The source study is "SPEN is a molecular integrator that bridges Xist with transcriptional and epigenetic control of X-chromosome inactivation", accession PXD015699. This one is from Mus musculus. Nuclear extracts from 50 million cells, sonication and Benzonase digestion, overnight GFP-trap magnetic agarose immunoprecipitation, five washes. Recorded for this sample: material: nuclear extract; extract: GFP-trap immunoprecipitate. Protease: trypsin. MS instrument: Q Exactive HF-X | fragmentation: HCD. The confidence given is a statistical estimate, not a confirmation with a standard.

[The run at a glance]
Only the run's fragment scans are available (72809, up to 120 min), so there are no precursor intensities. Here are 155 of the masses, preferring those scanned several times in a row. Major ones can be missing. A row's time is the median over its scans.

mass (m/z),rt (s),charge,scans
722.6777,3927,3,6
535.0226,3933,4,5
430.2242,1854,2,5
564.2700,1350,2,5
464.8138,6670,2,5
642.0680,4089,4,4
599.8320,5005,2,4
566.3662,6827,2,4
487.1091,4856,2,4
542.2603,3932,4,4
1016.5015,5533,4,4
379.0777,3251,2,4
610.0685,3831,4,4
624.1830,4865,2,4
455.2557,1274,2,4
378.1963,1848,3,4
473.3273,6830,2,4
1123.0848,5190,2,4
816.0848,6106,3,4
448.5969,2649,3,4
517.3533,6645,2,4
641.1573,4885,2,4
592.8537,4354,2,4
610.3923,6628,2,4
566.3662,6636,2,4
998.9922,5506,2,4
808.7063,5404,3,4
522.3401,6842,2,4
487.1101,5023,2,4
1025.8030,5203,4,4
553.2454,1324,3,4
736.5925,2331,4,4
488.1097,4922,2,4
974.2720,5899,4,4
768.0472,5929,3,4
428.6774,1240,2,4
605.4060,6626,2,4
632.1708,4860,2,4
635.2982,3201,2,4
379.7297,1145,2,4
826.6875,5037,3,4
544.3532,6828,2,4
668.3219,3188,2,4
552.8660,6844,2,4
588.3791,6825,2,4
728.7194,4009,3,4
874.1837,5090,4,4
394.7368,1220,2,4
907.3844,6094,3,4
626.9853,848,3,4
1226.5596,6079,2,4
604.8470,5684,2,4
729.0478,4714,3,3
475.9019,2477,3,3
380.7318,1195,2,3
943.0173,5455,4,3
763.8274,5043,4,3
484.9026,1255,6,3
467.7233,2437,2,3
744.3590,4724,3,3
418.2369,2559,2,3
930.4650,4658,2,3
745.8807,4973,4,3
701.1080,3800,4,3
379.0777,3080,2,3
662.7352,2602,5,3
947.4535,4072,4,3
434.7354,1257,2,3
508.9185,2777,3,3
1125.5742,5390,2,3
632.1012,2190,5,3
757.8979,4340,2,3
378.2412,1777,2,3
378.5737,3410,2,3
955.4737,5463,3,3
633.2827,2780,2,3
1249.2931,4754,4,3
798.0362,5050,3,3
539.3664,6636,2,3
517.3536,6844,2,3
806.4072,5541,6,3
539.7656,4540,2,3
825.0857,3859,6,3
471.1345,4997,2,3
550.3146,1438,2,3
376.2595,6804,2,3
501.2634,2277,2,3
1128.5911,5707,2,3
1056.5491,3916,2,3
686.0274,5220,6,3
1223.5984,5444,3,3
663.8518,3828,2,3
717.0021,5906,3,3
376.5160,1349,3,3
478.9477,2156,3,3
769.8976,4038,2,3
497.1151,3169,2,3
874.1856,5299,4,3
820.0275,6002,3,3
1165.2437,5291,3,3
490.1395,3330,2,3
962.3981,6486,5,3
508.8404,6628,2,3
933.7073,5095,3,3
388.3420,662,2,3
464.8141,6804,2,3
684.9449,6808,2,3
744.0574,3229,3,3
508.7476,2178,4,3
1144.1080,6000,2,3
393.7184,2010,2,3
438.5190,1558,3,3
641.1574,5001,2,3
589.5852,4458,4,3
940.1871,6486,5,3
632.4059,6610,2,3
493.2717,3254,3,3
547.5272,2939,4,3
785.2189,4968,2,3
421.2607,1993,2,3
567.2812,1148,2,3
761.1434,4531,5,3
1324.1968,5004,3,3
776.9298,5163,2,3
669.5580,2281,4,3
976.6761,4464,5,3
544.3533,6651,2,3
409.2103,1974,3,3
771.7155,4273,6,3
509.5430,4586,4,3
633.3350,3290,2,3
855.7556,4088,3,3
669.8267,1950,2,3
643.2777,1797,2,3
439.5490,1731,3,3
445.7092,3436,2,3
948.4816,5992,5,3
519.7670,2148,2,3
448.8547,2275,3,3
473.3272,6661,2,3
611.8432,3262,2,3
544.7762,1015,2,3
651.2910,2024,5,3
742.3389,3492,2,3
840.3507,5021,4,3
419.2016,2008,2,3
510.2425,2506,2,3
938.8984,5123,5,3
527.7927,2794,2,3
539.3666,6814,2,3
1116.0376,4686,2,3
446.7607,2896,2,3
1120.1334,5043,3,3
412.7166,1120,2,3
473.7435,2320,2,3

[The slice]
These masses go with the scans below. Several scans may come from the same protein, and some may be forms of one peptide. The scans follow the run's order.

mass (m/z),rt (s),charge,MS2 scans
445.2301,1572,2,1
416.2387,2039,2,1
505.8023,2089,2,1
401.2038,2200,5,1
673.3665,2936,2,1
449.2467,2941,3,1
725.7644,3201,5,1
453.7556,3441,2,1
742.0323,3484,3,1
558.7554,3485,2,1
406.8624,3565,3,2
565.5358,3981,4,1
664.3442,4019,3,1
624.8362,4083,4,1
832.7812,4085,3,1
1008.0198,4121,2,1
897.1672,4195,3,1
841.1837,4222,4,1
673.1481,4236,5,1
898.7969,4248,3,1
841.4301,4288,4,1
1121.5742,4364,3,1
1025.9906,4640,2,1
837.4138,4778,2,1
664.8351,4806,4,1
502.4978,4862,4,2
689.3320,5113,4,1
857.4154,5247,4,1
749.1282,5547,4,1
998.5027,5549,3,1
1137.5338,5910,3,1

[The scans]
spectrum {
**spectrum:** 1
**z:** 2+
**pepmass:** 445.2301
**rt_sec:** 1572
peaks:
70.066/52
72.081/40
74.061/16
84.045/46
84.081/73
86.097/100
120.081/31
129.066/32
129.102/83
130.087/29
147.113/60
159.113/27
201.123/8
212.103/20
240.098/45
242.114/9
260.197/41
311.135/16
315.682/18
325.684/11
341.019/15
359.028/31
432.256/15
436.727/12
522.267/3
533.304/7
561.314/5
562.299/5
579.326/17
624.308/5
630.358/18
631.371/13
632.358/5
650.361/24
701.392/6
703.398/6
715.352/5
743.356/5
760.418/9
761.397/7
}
Assignments:
mz,ion
147.113,y1
432.256,y3
579.326,y4
650.361,y5
325.684,y5^2
240.098,b2
311.135,b3
129.102,y1-H2O
130.087,y1-NH3
561.314,y4-H2O
562.299,y4-NH3
761.397,y6-NH3
84.045,a1
212.103,a2
84.081,imm K-NH3
120.081,imm F
Proposed peptides: {"[-17.0265]-QQAFREK": "very strong, 99%"}
Source protein: F-box-like/WD repeat-containing protein TBL1X (Tbl1x, Q9QXE7)

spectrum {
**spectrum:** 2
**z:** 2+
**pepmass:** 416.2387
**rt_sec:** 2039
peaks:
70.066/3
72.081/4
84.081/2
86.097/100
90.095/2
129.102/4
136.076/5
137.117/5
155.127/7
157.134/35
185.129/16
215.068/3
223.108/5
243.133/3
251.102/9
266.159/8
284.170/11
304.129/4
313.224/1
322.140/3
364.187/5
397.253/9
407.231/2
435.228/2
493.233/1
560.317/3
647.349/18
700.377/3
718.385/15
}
Assignments:
mz,ion
155.127,y1
284.170,y2
397.253,y3
560.317,y4
647.349,y5
718.385,y6
185.129,b2
435.228,b4
137.117,y1-H2O
266.159,y2-H2O
700.377,y6-H2O
157.134,a2
407.231,precursor-H2O^2
223.108,int(SY-CO)
243.133,int(LE)
251.102,int(SY)
304.129,int(ASY-H2O)
322.140,int(ASY)
364.187,int(SYL)
493.233,int(SYLE)
86.097,imm L/I
136.076,imm Y
Proposed peptides: {"LASYLEK[+8.0142]": "very strong, 99%"}

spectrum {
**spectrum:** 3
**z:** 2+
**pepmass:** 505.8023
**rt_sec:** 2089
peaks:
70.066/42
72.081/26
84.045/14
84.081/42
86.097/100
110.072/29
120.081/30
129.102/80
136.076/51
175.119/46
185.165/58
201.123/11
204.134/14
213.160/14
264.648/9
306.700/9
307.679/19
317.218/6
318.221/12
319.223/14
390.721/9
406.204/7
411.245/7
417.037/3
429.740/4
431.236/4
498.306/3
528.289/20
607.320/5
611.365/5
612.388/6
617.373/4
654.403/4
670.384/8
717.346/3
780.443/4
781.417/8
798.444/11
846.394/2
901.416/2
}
Assignments:
mz,ion
498.306,y4
670.384,y6
798.444,y7
213.160,b2
780.443,y7-H2O
781.417,y7-NH3
390.721,y7-H2O^2
185.165,a2
72.081,imm V
84.045,imm E-H2O
86.097,imm L/I
Proposed peptides: {"LVQTAELTK[+8.0142]": "very weak, 35%"}
Source protein: Glia maturation factor beta (Gmfb, Q9CQI3) (or a close relative), if the peptide is right

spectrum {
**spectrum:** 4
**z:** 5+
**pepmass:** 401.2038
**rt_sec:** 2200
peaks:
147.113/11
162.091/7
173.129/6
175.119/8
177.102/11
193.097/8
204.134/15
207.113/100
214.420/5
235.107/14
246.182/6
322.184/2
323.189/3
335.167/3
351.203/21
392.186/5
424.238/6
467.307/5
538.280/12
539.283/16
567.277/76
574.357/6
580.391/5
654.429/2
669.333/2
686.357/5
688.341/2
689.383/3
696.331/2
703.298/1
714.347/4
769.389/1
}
Assignments: none
Proposed peptides: none found

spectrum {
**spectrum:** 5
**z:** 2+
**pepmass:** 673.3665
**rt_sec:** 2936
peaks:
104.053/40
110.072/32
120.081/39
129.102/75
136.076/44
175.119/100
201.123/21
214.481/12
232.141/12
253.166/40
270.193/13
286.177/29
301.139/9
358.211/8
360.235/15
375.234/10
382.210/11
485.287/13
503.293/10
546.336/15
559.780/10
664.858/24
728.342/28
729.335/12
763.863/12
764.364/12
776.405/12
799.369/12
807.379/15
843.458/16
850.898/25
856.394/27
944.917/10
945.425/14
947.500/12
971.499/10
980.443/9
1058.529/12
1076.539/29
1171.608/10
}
Assignments:
mz,ion
175.119,y1
375.234,y3
503.293,y4
947.500,y8
1076.539,y9
270.193,b2
971.499,b8
1058.529,b9
1171.608,b10
358.211,y3-NH3
485.287,y4-H2O
253.166,b2-NH3
382.210,b3-NH3
664.858,precursor-NH3^2
104.053,imm M
Proposed peptides: {"LREMEALQSLR": "very strong, 99%"}
Source protein: Lysine-specific demethylase 5B (Kdm5b, Q80Y84)

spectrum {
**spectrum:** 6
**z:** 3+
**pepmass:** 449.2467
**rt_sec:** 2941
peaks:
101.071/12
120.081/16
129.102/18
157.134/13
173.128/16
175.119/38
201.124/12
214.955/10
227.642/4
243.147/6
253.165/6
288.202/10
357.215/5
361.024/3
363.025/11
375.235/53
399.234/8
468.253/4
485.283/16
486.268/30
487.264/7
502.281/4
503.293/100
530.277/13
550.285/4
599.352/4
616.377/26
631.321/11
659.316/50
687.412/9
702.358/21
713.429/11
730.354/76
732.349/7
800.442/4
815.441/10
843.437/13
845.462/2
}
The same neutral mass as scan 5, in a different charge state and at about the same time. The peaks in common include scan 5's y1, y3 and y4.
Assignments:
mz,ion
175.119,y1
288.202,y2
375.235,y3
503.293,y4
616.377,y5
687.412,y6
399.234,b3
530.277,b4
659.316,b5
730.354,b6
843.437,b7
485.283,y4-H2O
486.268,y4-NH3
243.147,y4-H2O^2
599.352,y5-NH3
253.165,b2-NH3
502.281,a4
631.321,a5
702.358,a6
815.441,a7
173.128,int(SL-CO)
201.124,int(SL)
101.071,imm Q
Proposed peptides: {"LREMEALQSLR": "very strong, 99%"}
Source protein: Lysine-specific demethylase 5B (Kdm5b, Q80Y84)

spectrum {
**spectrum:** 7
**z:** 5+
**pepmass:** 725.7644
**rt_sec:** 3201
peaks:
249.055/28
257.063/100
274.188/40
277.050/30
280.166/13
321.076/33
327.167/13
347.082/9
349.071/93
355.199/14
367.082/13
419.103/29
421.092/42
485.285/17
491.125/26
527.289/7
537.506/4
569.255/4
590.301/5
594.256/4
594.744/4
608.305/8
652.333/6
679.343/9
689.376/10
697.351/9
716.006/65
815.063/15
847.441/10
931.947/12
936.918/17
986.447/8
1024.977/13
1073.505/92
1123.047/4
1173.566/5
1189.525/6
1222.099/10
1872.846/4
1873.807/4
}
Assignments:
mz,ion
274.188,y2
931.947,y18^2
1024.977,y20^2
1073.505,y21^2
716.006,y21^3
1123.047,y22^2
1173.566,y23^2
1222.099,y24^2
815.063,y24^3
355.199,b4-H2O
327.167,int(PQT)
Proposed peptides: {"TLSALPQTPTTAPTVPGEGSADTEDRKPTASGTDVR": "weak, 60%"}
Source protein: Histone-lysine N-methyltransferase EHMT1 (Ehmt1, Q5DW34), if the peptide is right

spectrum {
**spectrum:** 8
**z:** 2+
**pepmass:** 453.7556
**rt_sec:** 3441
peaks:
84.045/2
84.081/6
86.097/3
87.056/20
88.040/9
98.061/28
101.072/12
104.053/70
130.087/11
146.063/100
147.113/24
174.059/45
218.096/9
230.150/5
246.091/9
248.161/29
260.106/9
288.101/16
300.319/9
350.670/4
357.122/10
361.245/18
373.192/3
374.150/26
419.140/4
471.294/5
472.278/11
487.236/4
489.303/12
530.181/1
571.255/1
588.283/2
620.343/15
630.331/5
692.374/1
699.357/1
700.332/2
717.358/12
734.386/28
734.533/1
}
Assignments: none
Proposed peptides: not identified

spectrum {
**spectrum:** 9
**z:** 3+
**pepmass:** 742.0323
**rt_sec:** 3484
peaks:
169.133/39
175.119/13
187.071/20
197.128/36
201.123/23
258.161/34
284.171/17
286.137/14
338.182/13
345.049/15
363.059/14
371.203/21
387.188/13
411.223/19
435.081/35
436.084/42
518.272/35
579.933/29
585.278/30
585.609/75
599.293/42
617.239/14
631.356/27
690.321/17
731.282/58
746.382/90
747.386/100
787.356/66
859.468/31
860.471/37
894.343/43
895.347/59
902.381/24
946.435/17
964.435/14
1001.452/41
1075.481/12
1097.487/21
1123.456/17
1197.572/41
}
Assignments:
mz,ion
175.119,y1
690.321,y6
946.435,y8
1075.481,y9
201.123,b2
338.182,b3
585.278,y5-H2O
Proposed peptides: {"VTHLFDVHSLEQQSEMAPR": "strong, 90%"}
Source protein: Ubiquitin carboxyl-terminal hydrolase 30 (Usp30, Q3UN04)

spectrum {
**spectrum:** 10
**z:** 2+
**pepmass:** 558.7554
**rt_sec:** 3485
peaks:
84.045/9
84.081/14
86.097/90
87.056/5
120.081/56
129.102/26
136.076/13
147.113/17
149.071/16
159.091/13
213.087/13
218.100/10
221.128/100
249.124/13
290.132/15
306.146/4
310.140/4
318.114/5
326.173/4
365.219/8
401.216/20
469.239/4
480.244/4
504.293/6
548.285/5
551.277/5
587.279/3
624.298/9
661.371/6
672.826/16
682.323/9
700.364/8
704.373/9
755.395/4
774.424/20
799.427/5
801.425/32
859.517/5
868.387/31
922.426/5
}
Assignments:
mz,ion
147.113,y1
365.219,y3
480.244,y4
551.277,y5
682.323,y6
868.387,y8
249.124,b2
306.146,b3
129.102,y1-H2O
221.128,a2
318.114,int(GEM)
84.045,imm E-H2O
84.081,imm K-NH3
120.081,imm F
Proposed peptides: {"TFGEMADAFK": "very strong, 99%"}
Source protein: Lysine-specific demethylase 5B (Kdm5b, Q80Y84)

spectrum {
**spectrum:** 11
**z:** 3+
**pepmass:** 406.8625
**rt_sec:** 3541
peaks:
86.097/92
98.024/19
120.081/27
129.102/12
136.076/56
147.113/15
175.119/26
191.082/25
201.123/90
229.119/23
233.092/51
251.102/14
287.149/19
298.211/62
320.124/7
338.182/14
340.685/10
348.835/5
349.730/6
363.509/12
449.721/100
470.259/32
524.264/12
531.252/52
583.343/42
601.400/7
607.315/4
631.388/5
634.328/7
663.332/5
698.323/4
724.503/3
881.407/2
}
Assignments: none
Proposed peptides: no peptide assigned

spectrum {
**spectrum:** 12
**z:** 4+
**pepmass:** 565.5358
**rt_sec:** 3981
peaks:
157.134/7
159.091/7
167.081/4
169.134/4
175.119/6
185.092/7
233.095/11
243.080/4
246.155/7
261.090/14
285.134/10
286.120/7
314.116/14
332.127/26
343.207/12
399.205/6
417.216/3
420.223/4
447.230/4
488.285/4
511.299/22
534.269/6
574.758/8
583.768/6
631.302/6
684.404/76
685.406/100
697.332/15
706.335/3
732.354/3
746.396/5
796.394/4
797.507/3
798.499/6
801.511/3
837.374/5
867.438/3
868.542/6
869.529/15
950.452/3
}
Assignments:
mz,ion
420.223,y3
534.269,y4
697.332,y5
796.394,y6
867.438,y7
285.134,b2
583.768,b10^2
732.354,b13^2
574.758,b10-H2O^2
631.302,b11-H2O^2
159.091,imm W
Proposed peptides: {"FHQTEGDHLTLLAVYNSWK": "strong, 90%"}
Source protein: ATP-dependent RNA helicase DHX8 (Dhx8, A2A4P0)
Further peaks fit a co-eluting peptide: RPMSAYMLWLNASR, charge 3, m/z 565.95; its peaks: y1 175.119, y4 447.230, b6 706.335, y6 746.396, b7 837.374

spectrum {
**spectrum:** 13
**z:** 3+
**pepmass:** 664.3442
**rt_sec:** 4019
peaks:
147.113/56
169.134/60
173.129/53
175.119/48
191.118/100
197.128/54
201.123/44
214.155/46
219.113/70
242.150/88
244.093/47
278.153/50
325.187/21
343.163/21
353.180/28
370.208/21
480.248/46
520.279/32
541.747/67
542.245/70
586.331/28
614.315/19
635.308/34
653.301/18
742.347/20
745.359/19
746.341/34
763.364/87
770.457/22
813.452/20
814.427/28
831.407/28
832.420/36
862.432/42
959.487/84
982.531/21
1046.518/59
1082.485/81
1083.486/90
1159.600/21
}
Assignments:
mz,ion
147.113,y1
278.153,y2
520.279,y4
635.308,y5
763.364,y6
862.432,y7
959.487,y8
480.248,y8^2
1046.518,y9
1159.600,y10
219.113,b2
832.420,b7
745.359,y6-H2O
746.341,y6-NH3
191.118,a2
169.134,int(PV-CO)
173.129,int(LS-CO)
197.128,int(PV)
201.123,int(LS)
244.093,int(NE)
325.187,int(PVQ)
343.163,int(VQD)
Proposed peptides: {"FANEEKLLSPVQDLEMK": "very strong, 99%"}
Source protein: Lysine-specific demethylase 5B (Kdm5b, Q80Y84)

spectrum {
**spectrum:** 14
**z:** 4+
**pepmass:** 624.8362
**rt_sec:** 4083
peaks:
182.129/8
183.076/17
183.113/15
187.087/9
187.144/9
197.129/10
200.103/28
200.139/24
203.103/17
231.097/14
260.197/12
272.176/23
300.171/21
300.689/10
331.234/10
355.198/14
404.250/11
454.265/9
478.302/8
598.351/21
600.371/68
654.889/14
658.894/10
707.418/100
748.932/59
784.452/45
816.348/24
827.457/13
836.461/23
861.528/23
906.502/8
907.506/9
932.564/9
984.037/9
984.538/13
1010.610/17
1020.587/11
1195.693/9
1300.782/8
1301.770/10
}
Assignments:
mz,ion
260.197,y2
331.234,y3
478.302,y4
1010.610,y9
1195.693,y11
598.351,y11^2
654.889,y12^2
748.932,y14^2
784.452,y15^2
984.037,y19^2
300.171,b2
816.348,b7
272.176,a2
984.538,y19^2 M+1
Proposed peptides: {"IWTEDGNLASTLGQHKGPIFALK": "very strong, 99%"}
Source protein: F-box-like/WD repeat-containing protein TBL1X (Tbl1x, Q9QXE7)

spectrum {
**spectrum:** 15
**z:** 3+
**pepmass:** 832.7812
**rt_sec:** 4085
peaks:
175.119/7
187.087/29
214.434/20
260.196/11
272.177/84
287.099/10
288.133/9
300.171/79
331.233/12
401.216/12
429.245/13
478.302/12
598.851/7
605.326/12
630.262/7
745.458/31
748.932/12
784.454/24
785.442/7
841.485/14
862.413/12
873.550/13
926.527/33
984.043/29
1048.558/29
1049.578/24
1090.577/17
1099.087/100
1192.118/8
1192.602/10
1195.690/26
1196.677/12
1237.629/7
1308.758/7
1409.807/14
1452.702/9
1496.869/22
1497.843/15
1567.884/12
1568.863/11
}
The same neutral mass as scan 14, at another charge and at about the same time. Recurring here: that scan's b2, y2, y3, y4, y11, y14^2, y15^2 and y19^2.
Assignments:
mz,ion
260.196,y2
331.233,y3
478.302,y4
745.458,y7
873.550,y8
1195.690,y11
1308.758,y12
1409.807,y13
1496.869,y14
748.932,y14^2
1567.884,y15
784.454,y15^2
926.527,y18^2
984.043,y19^2
1048.558,y20^2
1099.087,y21^2
1192.118,y22^2
300.171,b2
401.216,b3
1090.577,y21-NH3^2
272.177,a2
287.099,int(DGN)
288.133,int(WT)
429.245,int(PIFA)
Proposed peptides: {"IWTEDGNLASTLGQHKGPIFALK": "very strong, 99%"}
Source protein: F-box-like/WD repeat-containing protein TBL1X (Tbl1x, Q9QXE7)

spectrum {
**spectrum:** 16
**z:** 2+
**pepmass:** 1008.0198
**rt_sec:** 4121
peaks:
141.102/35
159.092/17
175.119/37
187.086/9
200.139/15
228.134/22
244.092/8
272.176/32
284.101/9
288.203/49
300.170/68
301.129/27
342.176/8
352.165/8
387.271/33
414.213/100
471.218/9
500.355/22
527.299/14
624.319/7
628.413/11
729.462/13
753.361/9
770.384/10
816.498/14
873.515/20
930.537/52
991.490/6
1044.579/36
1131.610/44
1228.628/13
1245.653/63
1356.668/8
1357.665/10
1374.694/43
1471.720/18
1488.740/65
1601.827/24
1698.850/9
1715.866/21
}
Assignments:
mz,ion
175.119,y1
288.203,y2
387.271,y3
500.355,y4
628.413,y5
729.462,y6
816.498,y7
873.515,y8
930.537,y9
1044.579,y10
1131.610,y11
1245.653,y12
1374.694,y13
1488.740,y14
1601.827,y15
1715.866,y16
300.170,b2
414.213,b3
527.299,b4
770.384,b6
1228.628,y12-NH3
1357.665,y13-NH3
1471.720,y14-NH3
1698.850,y16-NH3
624.319,b5-NH3
753.361,b6-NH3
272.176,a2
200.139,int(NL-CO)
228.134,int(NL)
244.092,int(NE)
301.129,int(WN)
342.176,int(NLN)
471.218,int(NLNE)
159.092,imm W
Proposed peptides: {"IWNLNENSNGGSTQLVLR": "very strong, 99%"}
Source protein: F-box-like/WD repeat-containing protein TBL1X (Tbl1x, Q9QXE7)

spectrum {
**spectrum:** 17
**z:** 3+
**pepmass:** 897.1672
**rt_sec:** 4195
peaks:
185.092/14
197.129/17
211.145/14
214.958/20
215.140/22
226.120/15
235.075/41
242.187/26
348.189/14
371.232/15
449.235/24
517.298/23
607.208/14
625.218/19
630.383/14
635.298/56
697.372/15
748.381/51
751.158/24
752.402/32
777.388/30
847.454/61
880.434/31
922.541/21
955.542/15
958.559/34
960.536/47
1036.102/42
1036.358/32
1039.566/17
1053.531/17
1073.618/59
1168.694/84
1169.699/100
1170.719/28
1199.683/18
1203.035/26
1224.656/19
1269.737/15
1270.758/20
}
Assignments:
mz,ion
348.189,y4
449.235,y5
635.298,y7
748.381,y8
847.454,y9
960.536,y10
1073.618,y11
1039.566,y20^2
1224.656,y23^2
242.187,b2
371.232,b3
752.402,b13^2
1168.694,y12-H2O
1169.699,y12-H2O M+1
Proposed peptides: {"LKEQLVQAVHDNQILIVIGETGSGK": "strong, 90%"}
Source protein: ATP-dependent RNA helicase DHX8 (Dhx8, A2A4P0)

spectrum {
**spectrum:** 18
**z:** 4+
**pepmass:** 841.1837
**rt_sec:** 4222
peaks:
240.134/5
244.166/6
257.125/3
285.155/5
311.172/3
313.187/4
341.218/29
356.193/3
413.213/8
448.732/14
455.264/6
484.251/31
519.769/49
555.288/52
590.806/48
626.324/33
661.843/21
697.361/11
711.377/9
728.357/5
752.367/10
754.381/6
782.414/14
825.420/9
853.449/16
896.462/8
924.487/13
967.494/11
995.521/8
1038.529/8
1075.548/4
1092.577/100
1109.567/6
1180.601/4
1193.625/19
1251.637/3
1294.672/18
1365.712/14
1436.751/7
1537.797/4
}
Assignments:
mz,ion
244.166,y2
341.218,y3
455.264,y4
711.377,y6
356.193,y6^2
782.414,y7
853.449,y8
924.487,y9
995.521,y10
1092.577,y11
1193.625,y12
1294.672,y13
1365.712,y14
1436.751,y15
1537.797,y16
313.187,b3
754.381,b7
825.420,b8
896.462,b9
967.494,b10
1038.529,b11
1109.567,b12
1180.601,b13
1251.637,b14
1075.548,y11-NH3
240.134,int(PAA)
257.125,int(QQ)
285.155,int(AAAA)
311.172,int(PAAA)
Proposed peptides: {"LAQQQANAAAAAAAAAATATSTAATTPAAAAQQNPPK": "very strong, 99%"}
Source protein: F-box-like/WD repeat-containing protein TBL1X (Tbl1x, Q9QXE7)

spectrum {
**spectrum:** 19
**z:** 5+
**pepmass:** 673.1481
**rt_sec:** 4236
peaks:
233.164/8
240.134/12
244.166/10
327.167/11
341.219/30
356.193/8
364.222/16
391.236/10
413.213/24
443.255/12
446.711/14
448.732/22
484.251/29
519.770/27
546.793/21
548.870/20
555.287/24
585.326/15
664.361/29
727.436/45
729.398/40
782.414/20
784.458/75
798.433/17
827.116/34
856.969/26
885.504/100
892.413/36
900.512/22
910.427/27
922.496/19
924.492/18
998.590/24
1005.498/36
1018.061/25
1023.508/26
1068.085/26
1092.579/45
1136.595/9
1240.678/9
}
The same neutral mass as scan 18, at another charge and at about the same time. Shared peaks include that scan's y2, y3, y6^2, y7, y9 and y11.
Assignments:
mz,ion
244.166,y2
341.219,y3
356.193,y6^2
782.414,y7
924.492,y9
1092.579,y11
546.793,y11^2
Proposed peptides: {"LAQQQANAAAAAAAAAATATSTAATTPAAAAQQNPPK": "weak, 60%"}
Source protein: F-box-like/WD repeat-containing protein TBL1X (Tbl1x, Q9QXE7), if the peptide is right

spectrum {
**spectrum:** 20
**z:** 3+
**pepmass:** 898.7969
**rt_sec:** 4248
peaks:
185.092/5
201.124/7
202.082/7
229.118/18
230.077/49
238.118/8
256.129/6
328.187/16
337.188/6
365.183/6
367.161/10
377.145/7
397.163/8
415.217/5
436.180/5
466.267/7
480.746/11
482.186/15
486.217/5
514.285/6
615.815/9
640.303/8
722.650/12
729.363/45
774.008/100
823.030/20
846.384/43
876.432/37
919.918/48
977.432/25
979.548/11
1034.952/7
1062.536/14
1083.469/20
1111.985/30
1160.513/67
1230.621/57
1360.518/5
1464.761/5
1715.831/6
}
Assignments:
mz,ion
729.363,y7
365.183,y7^2
876.432,y8
1062.536,y10
1230.621,y12
615.815,y12^2
1715.831,y17
229.118,b2
328.187,b3
514.285,b5
979.548,b10
1464.761,b15
201.124,a2
238.118,int(SPA-H2O)
256.129,int(SPA)
415.217,int(EVVS)
466.267,int(PATPV)
486.217,int(PSETA)
Proposed peptides: {"VEVVSPATPVPSETAPASVFPQNGSAR": "strong, 90%"}
Source protein: Histone acetyltransferase KAT5 (Kat5, Q8CHK4)

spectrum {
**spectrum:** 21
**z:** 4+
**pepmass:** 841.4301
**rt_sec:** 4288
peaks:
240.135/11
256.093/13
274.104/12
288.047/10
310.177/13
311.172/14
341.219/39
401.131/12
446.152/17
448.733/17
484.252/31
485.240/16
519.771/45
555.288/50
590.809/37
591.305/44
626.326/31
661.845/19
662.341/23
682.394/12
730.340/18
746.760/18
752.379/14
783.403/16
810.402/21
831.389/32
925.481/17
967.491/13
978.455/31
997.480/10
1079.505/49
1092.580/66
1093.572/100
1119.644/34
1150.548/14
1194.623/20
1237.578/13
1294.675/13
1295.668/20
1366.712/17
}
Assignments:
mz,ion
341.219,y3
783.403,y7
925.481,y9
1093.572,y11
1194.623,y12
1295.668,y13
1366.712,y14
967.491,b10
240.135,int(PAA)
311.172,int(PAAA)
Proposed peptides: {"LAQQQANAAAAAAAAAATATSTAATTPAAAAQQN[+0.9840]PPK": "very weak, 30%", "LAQQQANAAAAAAAAAATATSTAATTPAAAAQ[+0.9840]QNPPK": "very weak, 15%", "LAQQQANAAAAAAAAAATATSTAATTPAAAAQQ[+0.9840]NPPK": "very weak, 15%"}
Source protein: F-box-like/WD repeat-containing protein TBL1X (Tbl1x, Q9QXE7), if the peptide is right

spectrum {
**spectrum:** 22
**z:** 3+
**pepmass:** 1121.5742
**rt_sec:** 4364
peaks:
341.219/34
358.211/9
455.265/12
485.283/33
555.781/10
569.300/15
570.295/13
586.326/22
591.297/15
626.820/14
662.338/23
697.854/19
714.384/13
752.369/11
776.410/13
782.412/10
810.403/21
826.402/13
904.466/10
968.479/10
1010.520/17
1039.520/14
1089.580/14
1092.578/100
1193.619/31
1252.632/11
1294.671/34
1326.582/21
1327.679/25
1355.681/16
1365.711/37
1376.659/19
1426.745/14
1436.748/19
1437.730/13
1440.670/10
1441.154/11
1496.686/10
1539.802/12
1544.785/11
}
Assignments:
mz,ion
341.219,y3
455.265,y4
782.412,y7
1092.578,y11
1193.619,y12
1294.671,y13
1365.711,y14
1436.748,y15
569.300,b5
826.402,b8
968.479,b10
1039.520,b11
1252.632,b14
Proposed peptides: {"LAQQQAN[+0.9840]AAAAAAAAAATATSTAATTPAAAAQQNPPK": "weak, 45%", "LAQQQ[+0.9840]ANAAAAAAAAAATATSTAATTPAAAAQQNPPK": "very weak, 15%", "LAQ[+0.9840]QQANAAAAAAAAAATATSTAATTPAAAAQQNPPK": "very weak, 15%", "LAQQ[+0.9840]QANAAAAAAAAAATATSTAATTPAAAAQQNPPK": "very weak, 10%"}
Source protein: F-box-like/WD repeat-containing protein TBL1X (Tbl1x, Q9QXE7)

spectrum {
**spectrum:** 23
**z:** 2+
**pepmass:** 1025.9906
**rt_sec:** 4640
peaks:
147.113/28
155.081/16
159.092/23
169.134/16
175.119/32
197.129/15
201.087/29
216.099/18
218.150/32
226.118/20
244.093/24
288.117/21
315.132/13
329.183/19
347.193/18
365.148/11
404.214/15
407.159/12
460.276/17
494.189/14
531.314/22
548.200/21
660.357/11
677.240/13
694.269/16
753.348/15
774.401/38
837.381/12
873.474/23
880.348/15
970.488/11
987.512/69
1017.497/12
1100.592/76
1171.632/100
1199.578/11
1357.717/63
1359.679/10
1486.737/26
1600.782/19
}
Assignments:
mz,ion
147.113,y1
218.150,y2
347.193,y3
460.276,y4
531.314,y5
660.357,y6
774.401,y7
873.474,y8
987.512,y9
1100.592,y10
1171.632,y11
1357.717,y12
201.087,b2
288.117,b3
694.269,b6
880.348,b7
329.183,y3-H2O
970.488,y9-NH3
548.200,b5-NH3
677.240,b6-NH3
216.099,int(NE-CO)
244.093,int(NE)
315.132,int(NEA)
365.148,int(SYN)
407.159,int(YNE)
494.189,int(ESYN)
159.092,imm W
Proposed peptides: {"AESYNEWALNVNEALEAK": "very strong, 99%"}
Source protein: Lysine-specific demethylase 5B (Kdm5b, Q80Y84)

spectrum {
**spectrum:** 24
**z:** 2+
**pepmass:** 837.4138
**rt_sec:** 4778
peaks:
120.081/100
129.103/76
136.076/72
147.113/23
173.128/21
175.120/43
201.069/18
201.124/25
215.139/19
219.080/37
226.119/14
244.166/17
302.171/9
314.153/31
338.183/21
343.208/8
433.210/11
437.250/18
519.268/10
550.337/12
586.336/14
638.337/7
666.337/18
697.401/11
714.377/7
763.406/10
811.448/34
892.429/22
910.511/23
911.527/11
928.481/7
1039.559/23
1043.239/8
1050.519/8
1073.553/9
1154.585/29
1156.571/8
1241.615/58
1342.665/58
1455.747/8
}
Assignments:
mz,ion
175.120,y1
338.183,y2
437.250,y3
550.337,y4
697.401,y5
811.448,y6
910.511,y7
1039.559,y8
1154.585,y9
1241.615,y10
1342.665,y11
1455.747,y12
219.080,b2
433.210,b4
201.069,b2-H2O
314.153,b3-H2O
173.128,int(SI-CO)
201.124,int(SI)
215.139,int(IT)
302.171,int(SIT)
120.081,imm F
136.076,imm Y
Proposed peptides: {"MSITSDEVNFLVYR": "very strong, 99%"}
Source protein: F-box-like/WD repeat-containing protein TBL1X (Tbl1x, Q9QXE7)

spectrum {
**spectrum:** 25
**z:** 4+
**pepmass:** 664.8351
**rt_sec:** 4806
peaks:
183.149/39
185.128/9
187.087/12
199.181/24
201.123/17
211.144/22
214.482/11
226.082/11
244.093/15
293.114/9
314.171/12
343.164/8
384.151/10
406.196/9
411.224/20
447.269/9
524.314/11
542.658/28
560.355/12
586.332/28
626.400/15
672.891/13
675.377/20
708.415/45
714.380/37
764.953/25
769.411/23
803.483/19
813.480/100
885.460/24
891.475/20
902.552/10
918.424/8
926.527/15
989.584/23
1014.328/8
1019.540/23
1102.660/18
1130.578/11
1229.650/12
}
Assignments:
mz,ion
447.269,y4
560.355,y5
675.377,y6
803.483,y7
902.552,y8
989.584,y9
1102.660,y10
672.891,y12^2
708.415,y13^2
764.953,y14^2
813.480,y15^2
542.658,y15^3
1019.540,y18-H2O^2
226.082,b2-NH3
1014.328,b8-NH3
183.149,int(PL-CO)
185.128,int(LA)
201.123,int(LS)
211.144,int(PL)
244.093,int(QD)
314.171,int(LAE)
411.224,int(PLAE)
Proposed peptides: {"NQDNEDEWPLAEILSVKDISGRK": "very strong, 99%"}
Source protein: Histone acetyltransferase KAT5 (Kat5, Q8CHK4)

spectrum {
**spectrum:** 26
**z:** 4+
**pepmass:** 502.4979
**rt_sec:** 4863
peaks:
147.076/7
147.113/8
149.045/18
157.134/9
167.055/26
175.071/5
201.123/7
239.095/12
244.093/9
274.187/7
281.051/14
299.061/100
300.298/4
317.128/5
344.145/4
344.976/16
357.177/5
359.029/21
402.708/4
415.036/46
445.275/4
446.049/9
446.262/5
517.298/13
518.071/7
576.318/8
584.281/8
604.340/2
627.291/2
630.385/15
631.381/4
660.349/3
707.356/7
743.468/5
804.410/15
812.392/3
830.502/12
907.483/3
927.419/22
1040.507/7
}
Assignments:
mz,ion
147.113,y1
445.275,y4
576.318,y5
707.356,y6
804.410,y7
402.708,y7^2
584.281,b4
812.392,b6
927.419,b7
1040.507,b8
Proposed peptides: {"YRYTLDDLYPMMNALK": "very strong, 99%"}
Source protein: Lysine-specific demethylase 5B (Kdm5b, Q80Y84)

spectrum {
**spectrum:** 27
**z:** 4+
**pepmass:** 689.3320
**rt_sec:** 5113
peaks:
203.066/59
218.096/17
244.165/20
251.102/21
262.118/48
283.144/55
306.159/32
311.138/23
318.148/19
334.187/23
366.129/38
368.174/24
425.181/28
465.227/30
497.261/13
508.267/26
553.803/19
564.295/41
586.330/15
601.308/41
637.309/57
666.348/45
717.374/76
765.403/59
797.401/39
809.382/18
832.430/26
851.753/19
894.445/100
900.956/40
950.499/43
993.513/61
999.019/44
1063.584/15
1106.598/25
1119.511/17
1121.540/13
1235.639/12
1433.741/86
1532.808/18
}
Assignments:
mz,ion
508.267,y3
637.309,y4
765.403,y5
894.445,y6
993.513,y7
497.261,y7^2
1106.598,y8
553.803,y8^2
1235.639,y9
1433.741,y11
717.374,y11^2
1532.808,y12
832.430,y13^2
900.956,y14^2
950.499,y15^2
999.019,y16^2
666.348,y16^3
203.066,b2
366.129,b3
262.118,int(FN)
283.144,int(YF-CO)
311.138,int(YF)
334.187,int(PVH)
368.174,int(VHM)
425.181,int(YFN)
465.227,int(MPVH)
564.295,int(PVHMV)
Proposed peptides: {"SDYFNMPVHMVPTELVEKEFWR": "very strong, 99%"}
Source protein: Lysine-specific demethylase 5B (Kdm5b, Q80Y84) (or a close relative)

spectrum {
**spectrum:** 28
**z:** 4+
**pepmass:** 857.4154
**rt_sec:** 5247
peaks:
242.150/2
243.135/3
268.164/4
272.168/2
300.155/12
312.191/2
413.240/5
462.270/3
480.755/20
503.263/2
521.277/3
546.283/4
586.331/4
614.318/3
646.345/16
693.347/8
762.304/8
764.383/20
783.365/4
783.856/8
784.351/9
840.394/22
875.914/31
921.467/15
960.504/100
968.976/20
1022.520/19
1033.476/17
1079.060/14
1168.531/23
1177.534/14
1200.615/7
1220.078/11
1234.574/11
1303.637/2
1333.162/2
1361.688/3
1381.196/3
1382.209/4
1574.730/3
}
Assignments:
mz,ion
546.283,y4
693.347,y5
764.383,y6
960.504,y8
480.755,y8^2
1361.688,y12
1333.162,y22^2
762.304,b6
783.856,b12^2
840.394,b13^2
875.914,b14^2
1033.476,b16^2
1177.534,b19^2
1168.531,b19-H2O^2
268.164,int(PVA)
784.351,b12^2 M+1
Proposed peptides: {"REEMTDDRAWYLIAWENSSIPVAFSHFR": "strong, 90%"}
Source protein: N-alpha-acetyltransferase 40 (Naa40, Q8VE10)

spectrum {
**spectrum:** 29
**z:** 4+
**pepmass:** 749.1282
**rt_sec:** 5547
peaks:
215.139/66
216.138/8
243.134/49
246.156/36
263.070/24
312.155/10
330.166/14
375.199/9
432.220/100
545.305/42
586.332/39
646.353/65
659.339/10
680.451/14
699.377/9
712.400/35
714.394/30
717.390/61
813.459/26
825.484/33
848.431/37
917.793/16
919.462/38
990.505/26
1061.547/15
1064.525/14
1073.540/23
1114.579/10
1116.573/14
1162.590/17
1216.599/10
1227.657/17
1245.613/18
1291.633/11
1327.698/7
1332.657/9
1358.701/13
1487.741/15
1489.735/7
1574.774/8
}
Assignments:
mz,ion
246.156,y2
375.199,y3
432.220,y4
545.305,y5
646.353,y6
717.390,y7
848.431,y8
919.462,y9
990.505,y10
1061.547,y11
1162.590,y12
1291.633,y13
917.793,y26^3
243.134,b2
330.166,b3
1114.579,b10
1227.657,b11
1358.701,b12
1487.741,b13
1574.774,b14
1073.540,b20^2
699.377,y7-H2O
1489.735,y15-NH3
312.155,b3-H2O
1064.525,b20-H2O^2
1216.599,b23-NH3^2
215.139,a2
Proposed peptides: {"LESLSDLERALMESKETAAAMATLGEAR": "very strong, 99%"}
Source protein: Lysine-specific demethylase 5B (Kdm5b, Q80Y84)

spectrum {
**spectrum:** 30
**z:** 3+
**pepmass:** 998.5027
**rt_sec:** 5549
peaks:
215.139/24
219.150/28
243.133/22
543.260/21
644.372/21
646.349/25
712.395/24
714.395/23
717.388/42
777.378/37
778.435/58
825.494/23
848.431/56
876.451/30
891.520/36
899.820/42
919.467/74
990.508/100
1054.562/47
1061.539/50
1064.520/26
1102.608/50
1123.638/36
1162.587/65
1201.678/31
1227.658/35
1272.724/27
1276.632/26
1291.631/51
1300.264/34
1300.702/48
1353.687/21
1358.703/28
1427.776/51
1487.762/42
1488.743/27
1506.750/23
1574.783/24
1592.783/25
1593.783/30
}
The same neutral mass as scan 29, in a different charge state and at about the same time. Shared peaks include that scan's y6, y7, y8, y9, y10, y11, y12 and y13.
Assignments:
mz,ion
646.349,y6
717.388,y7
848.431,y8
919.467,y9
990.508,y10
1061.539,y11
1162.587,y12
1291.631,y13
1506.750,y15
243.133,b2
1227.658,b11
1358.703,b12
1487.762,b13
1574.783,b14
1488.743,y15-H2O
1064.520,b20-H2O^2
215.139,a2
Proposed peptides: {"LESLSDLERALMESKETAAAMATLGEAR": "strong, 90%"}
Source protein: Lysine-specific demethylase 5B (Kdm5b, Q80Y84)

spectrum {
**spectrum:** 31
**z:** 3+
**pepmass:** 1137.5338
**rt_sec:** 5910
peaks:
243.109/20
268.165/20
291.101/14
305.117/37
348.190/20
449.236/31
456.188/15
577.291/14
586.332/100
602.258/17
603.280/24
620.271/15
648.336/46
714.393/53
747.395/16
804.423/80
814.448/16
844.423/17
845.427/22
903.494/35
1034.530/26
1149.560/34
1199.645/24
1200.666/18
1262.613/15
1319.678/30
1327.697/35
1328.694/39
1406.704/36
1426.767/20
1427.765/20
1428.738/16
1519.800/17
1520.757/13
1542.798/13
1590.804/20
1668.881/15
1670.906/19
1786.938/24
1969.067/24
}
Assignments: none
Proposed peptides: unknown

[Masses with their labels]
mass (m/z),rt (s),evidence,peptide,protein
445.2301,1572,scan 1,[-17.0265]-QQAFREK,Tbl1x
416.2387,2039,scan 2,LASYLEK[+8.0142],-
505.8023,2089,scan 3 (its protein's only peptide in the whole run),LVQTAELTK[+8.0142] (only a guess),"Gmfb (or a close relative), if the peptide is right (rests on one peptide)"
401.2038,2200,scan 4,no label,-
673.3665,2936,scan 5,LREMEALQSLR,Kdm5b
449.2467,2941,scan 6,LREMEALQSLR,Kdm5b
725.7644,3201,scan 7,TLSALPQTPTTAPTVPGEGSADTEDRKPTASGTDVR (uncertain),"Ehmt1, if the peptide is right"
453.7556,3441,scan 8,no label,-
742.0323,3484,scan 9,VTHLFDVHSLEQQSEMAPR,Usp30
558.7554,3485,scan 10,TFGEMADAFK,Kdm5b
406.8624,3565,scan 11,no label,-
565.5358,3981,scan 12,FHQTEGDHLTLLAVYNSWK,Dhx8
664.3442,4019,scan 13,FANEEKLLSPVQDLEMK,Kdm5b
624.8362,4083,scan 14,IWTEDGNLASTLGQHKGPIFALK,Tbl1x
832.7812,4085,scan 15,IWTEDGNLASTLGQHKGPIFALK,Tbl1x
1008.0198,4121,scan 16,IWNLNENSNGGSTQLVLR,Tbl1x
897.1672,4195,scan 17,LKEQLVQAVHDNQILIVIGETGSGK,Dhx8
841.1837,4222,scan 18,LAQQQANAAAAAAAAAATATSTAATTPAAAAQQNPPK,Tbl1x
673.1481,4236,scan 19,LAQQQANAAAAAAAAAATATSTAATTPAAAAQQNPPK (uncertain),"Tbl1x, if the peptide is right"
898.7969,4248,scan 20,VEVVSPATPVPSETAPASVFPQNGSAR,Kat5
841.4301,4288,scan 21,LAQQQANAAAAAAAAAATATSTAATTPAAAAQQN[+0.9840]PPK (only a guess),"Tbl1x, if the peptide is right"
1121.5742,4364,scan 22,LAQQQAN[+0.9840]AAAAAAAAAATATSTAATTPAAAAQQNPPK (site uncertain),Tbl1x
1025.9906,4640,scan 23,AESYNEWALNVNEALEAK,Kdm5b
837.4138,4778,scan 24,MSITSDEVNFLVYR,Tbl1x
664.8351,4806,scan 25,NQDNEDEWPLAEILSVKDISGRK,Kat5
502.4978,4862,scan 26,YRYTLDDLYPMMNALK,Kdm5b
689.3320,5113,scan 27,SDYFNMPVHMVPTELVEKEFWR,Kdm5b (or a close relative)
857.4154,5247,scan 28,REEMTDDRAWYLIAWENSSIPVAFSHFR,Naa40
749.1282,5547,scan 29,LESLSDLERALMESKETAAAMATLGEAR,Kdm5b
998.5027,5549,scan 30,LESLSDLERALMESKETAAAMATLGEAR,Kdm5b
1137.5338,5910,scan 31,no label,-

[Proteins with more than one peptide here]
- Scans 1, 14, 15, 16, 18, 22 and 24: 5 peptides of F-box-like/WD repeat-containing protein TBL1X (Tbl1x, Q9QXE7). These scans cover residues 1-14, 96-139, 208-225 and 264-286 of its 527 residues. Scans 19 and 21 may belong here too.
- Scans 5, 6, 10, 13, 23, 26, 27, 29 and 30: 7 peptides of Lysine-specific demethylase 5B (Kdm5b, Q80Y84). These scans cover residues 381-412, 734-749, 752-769 and 1122-1177 of its 1544 residues. 1 of the peptides could also come from a close relative.
- Scans 12 and 17: 2 peptides of ATP-dependent RNA helicase DHX8 (Dhx8, A2A4P0). These scans cover residues 594-618 and 1059-1077 of its 1244 residues.
- Scans 20 and 25: 2 peptides of Histone acetyltransferase KAT5 (Kat5, Q8CHK4). These scans cover residues 19-41 and 151-177 of its 513 residues.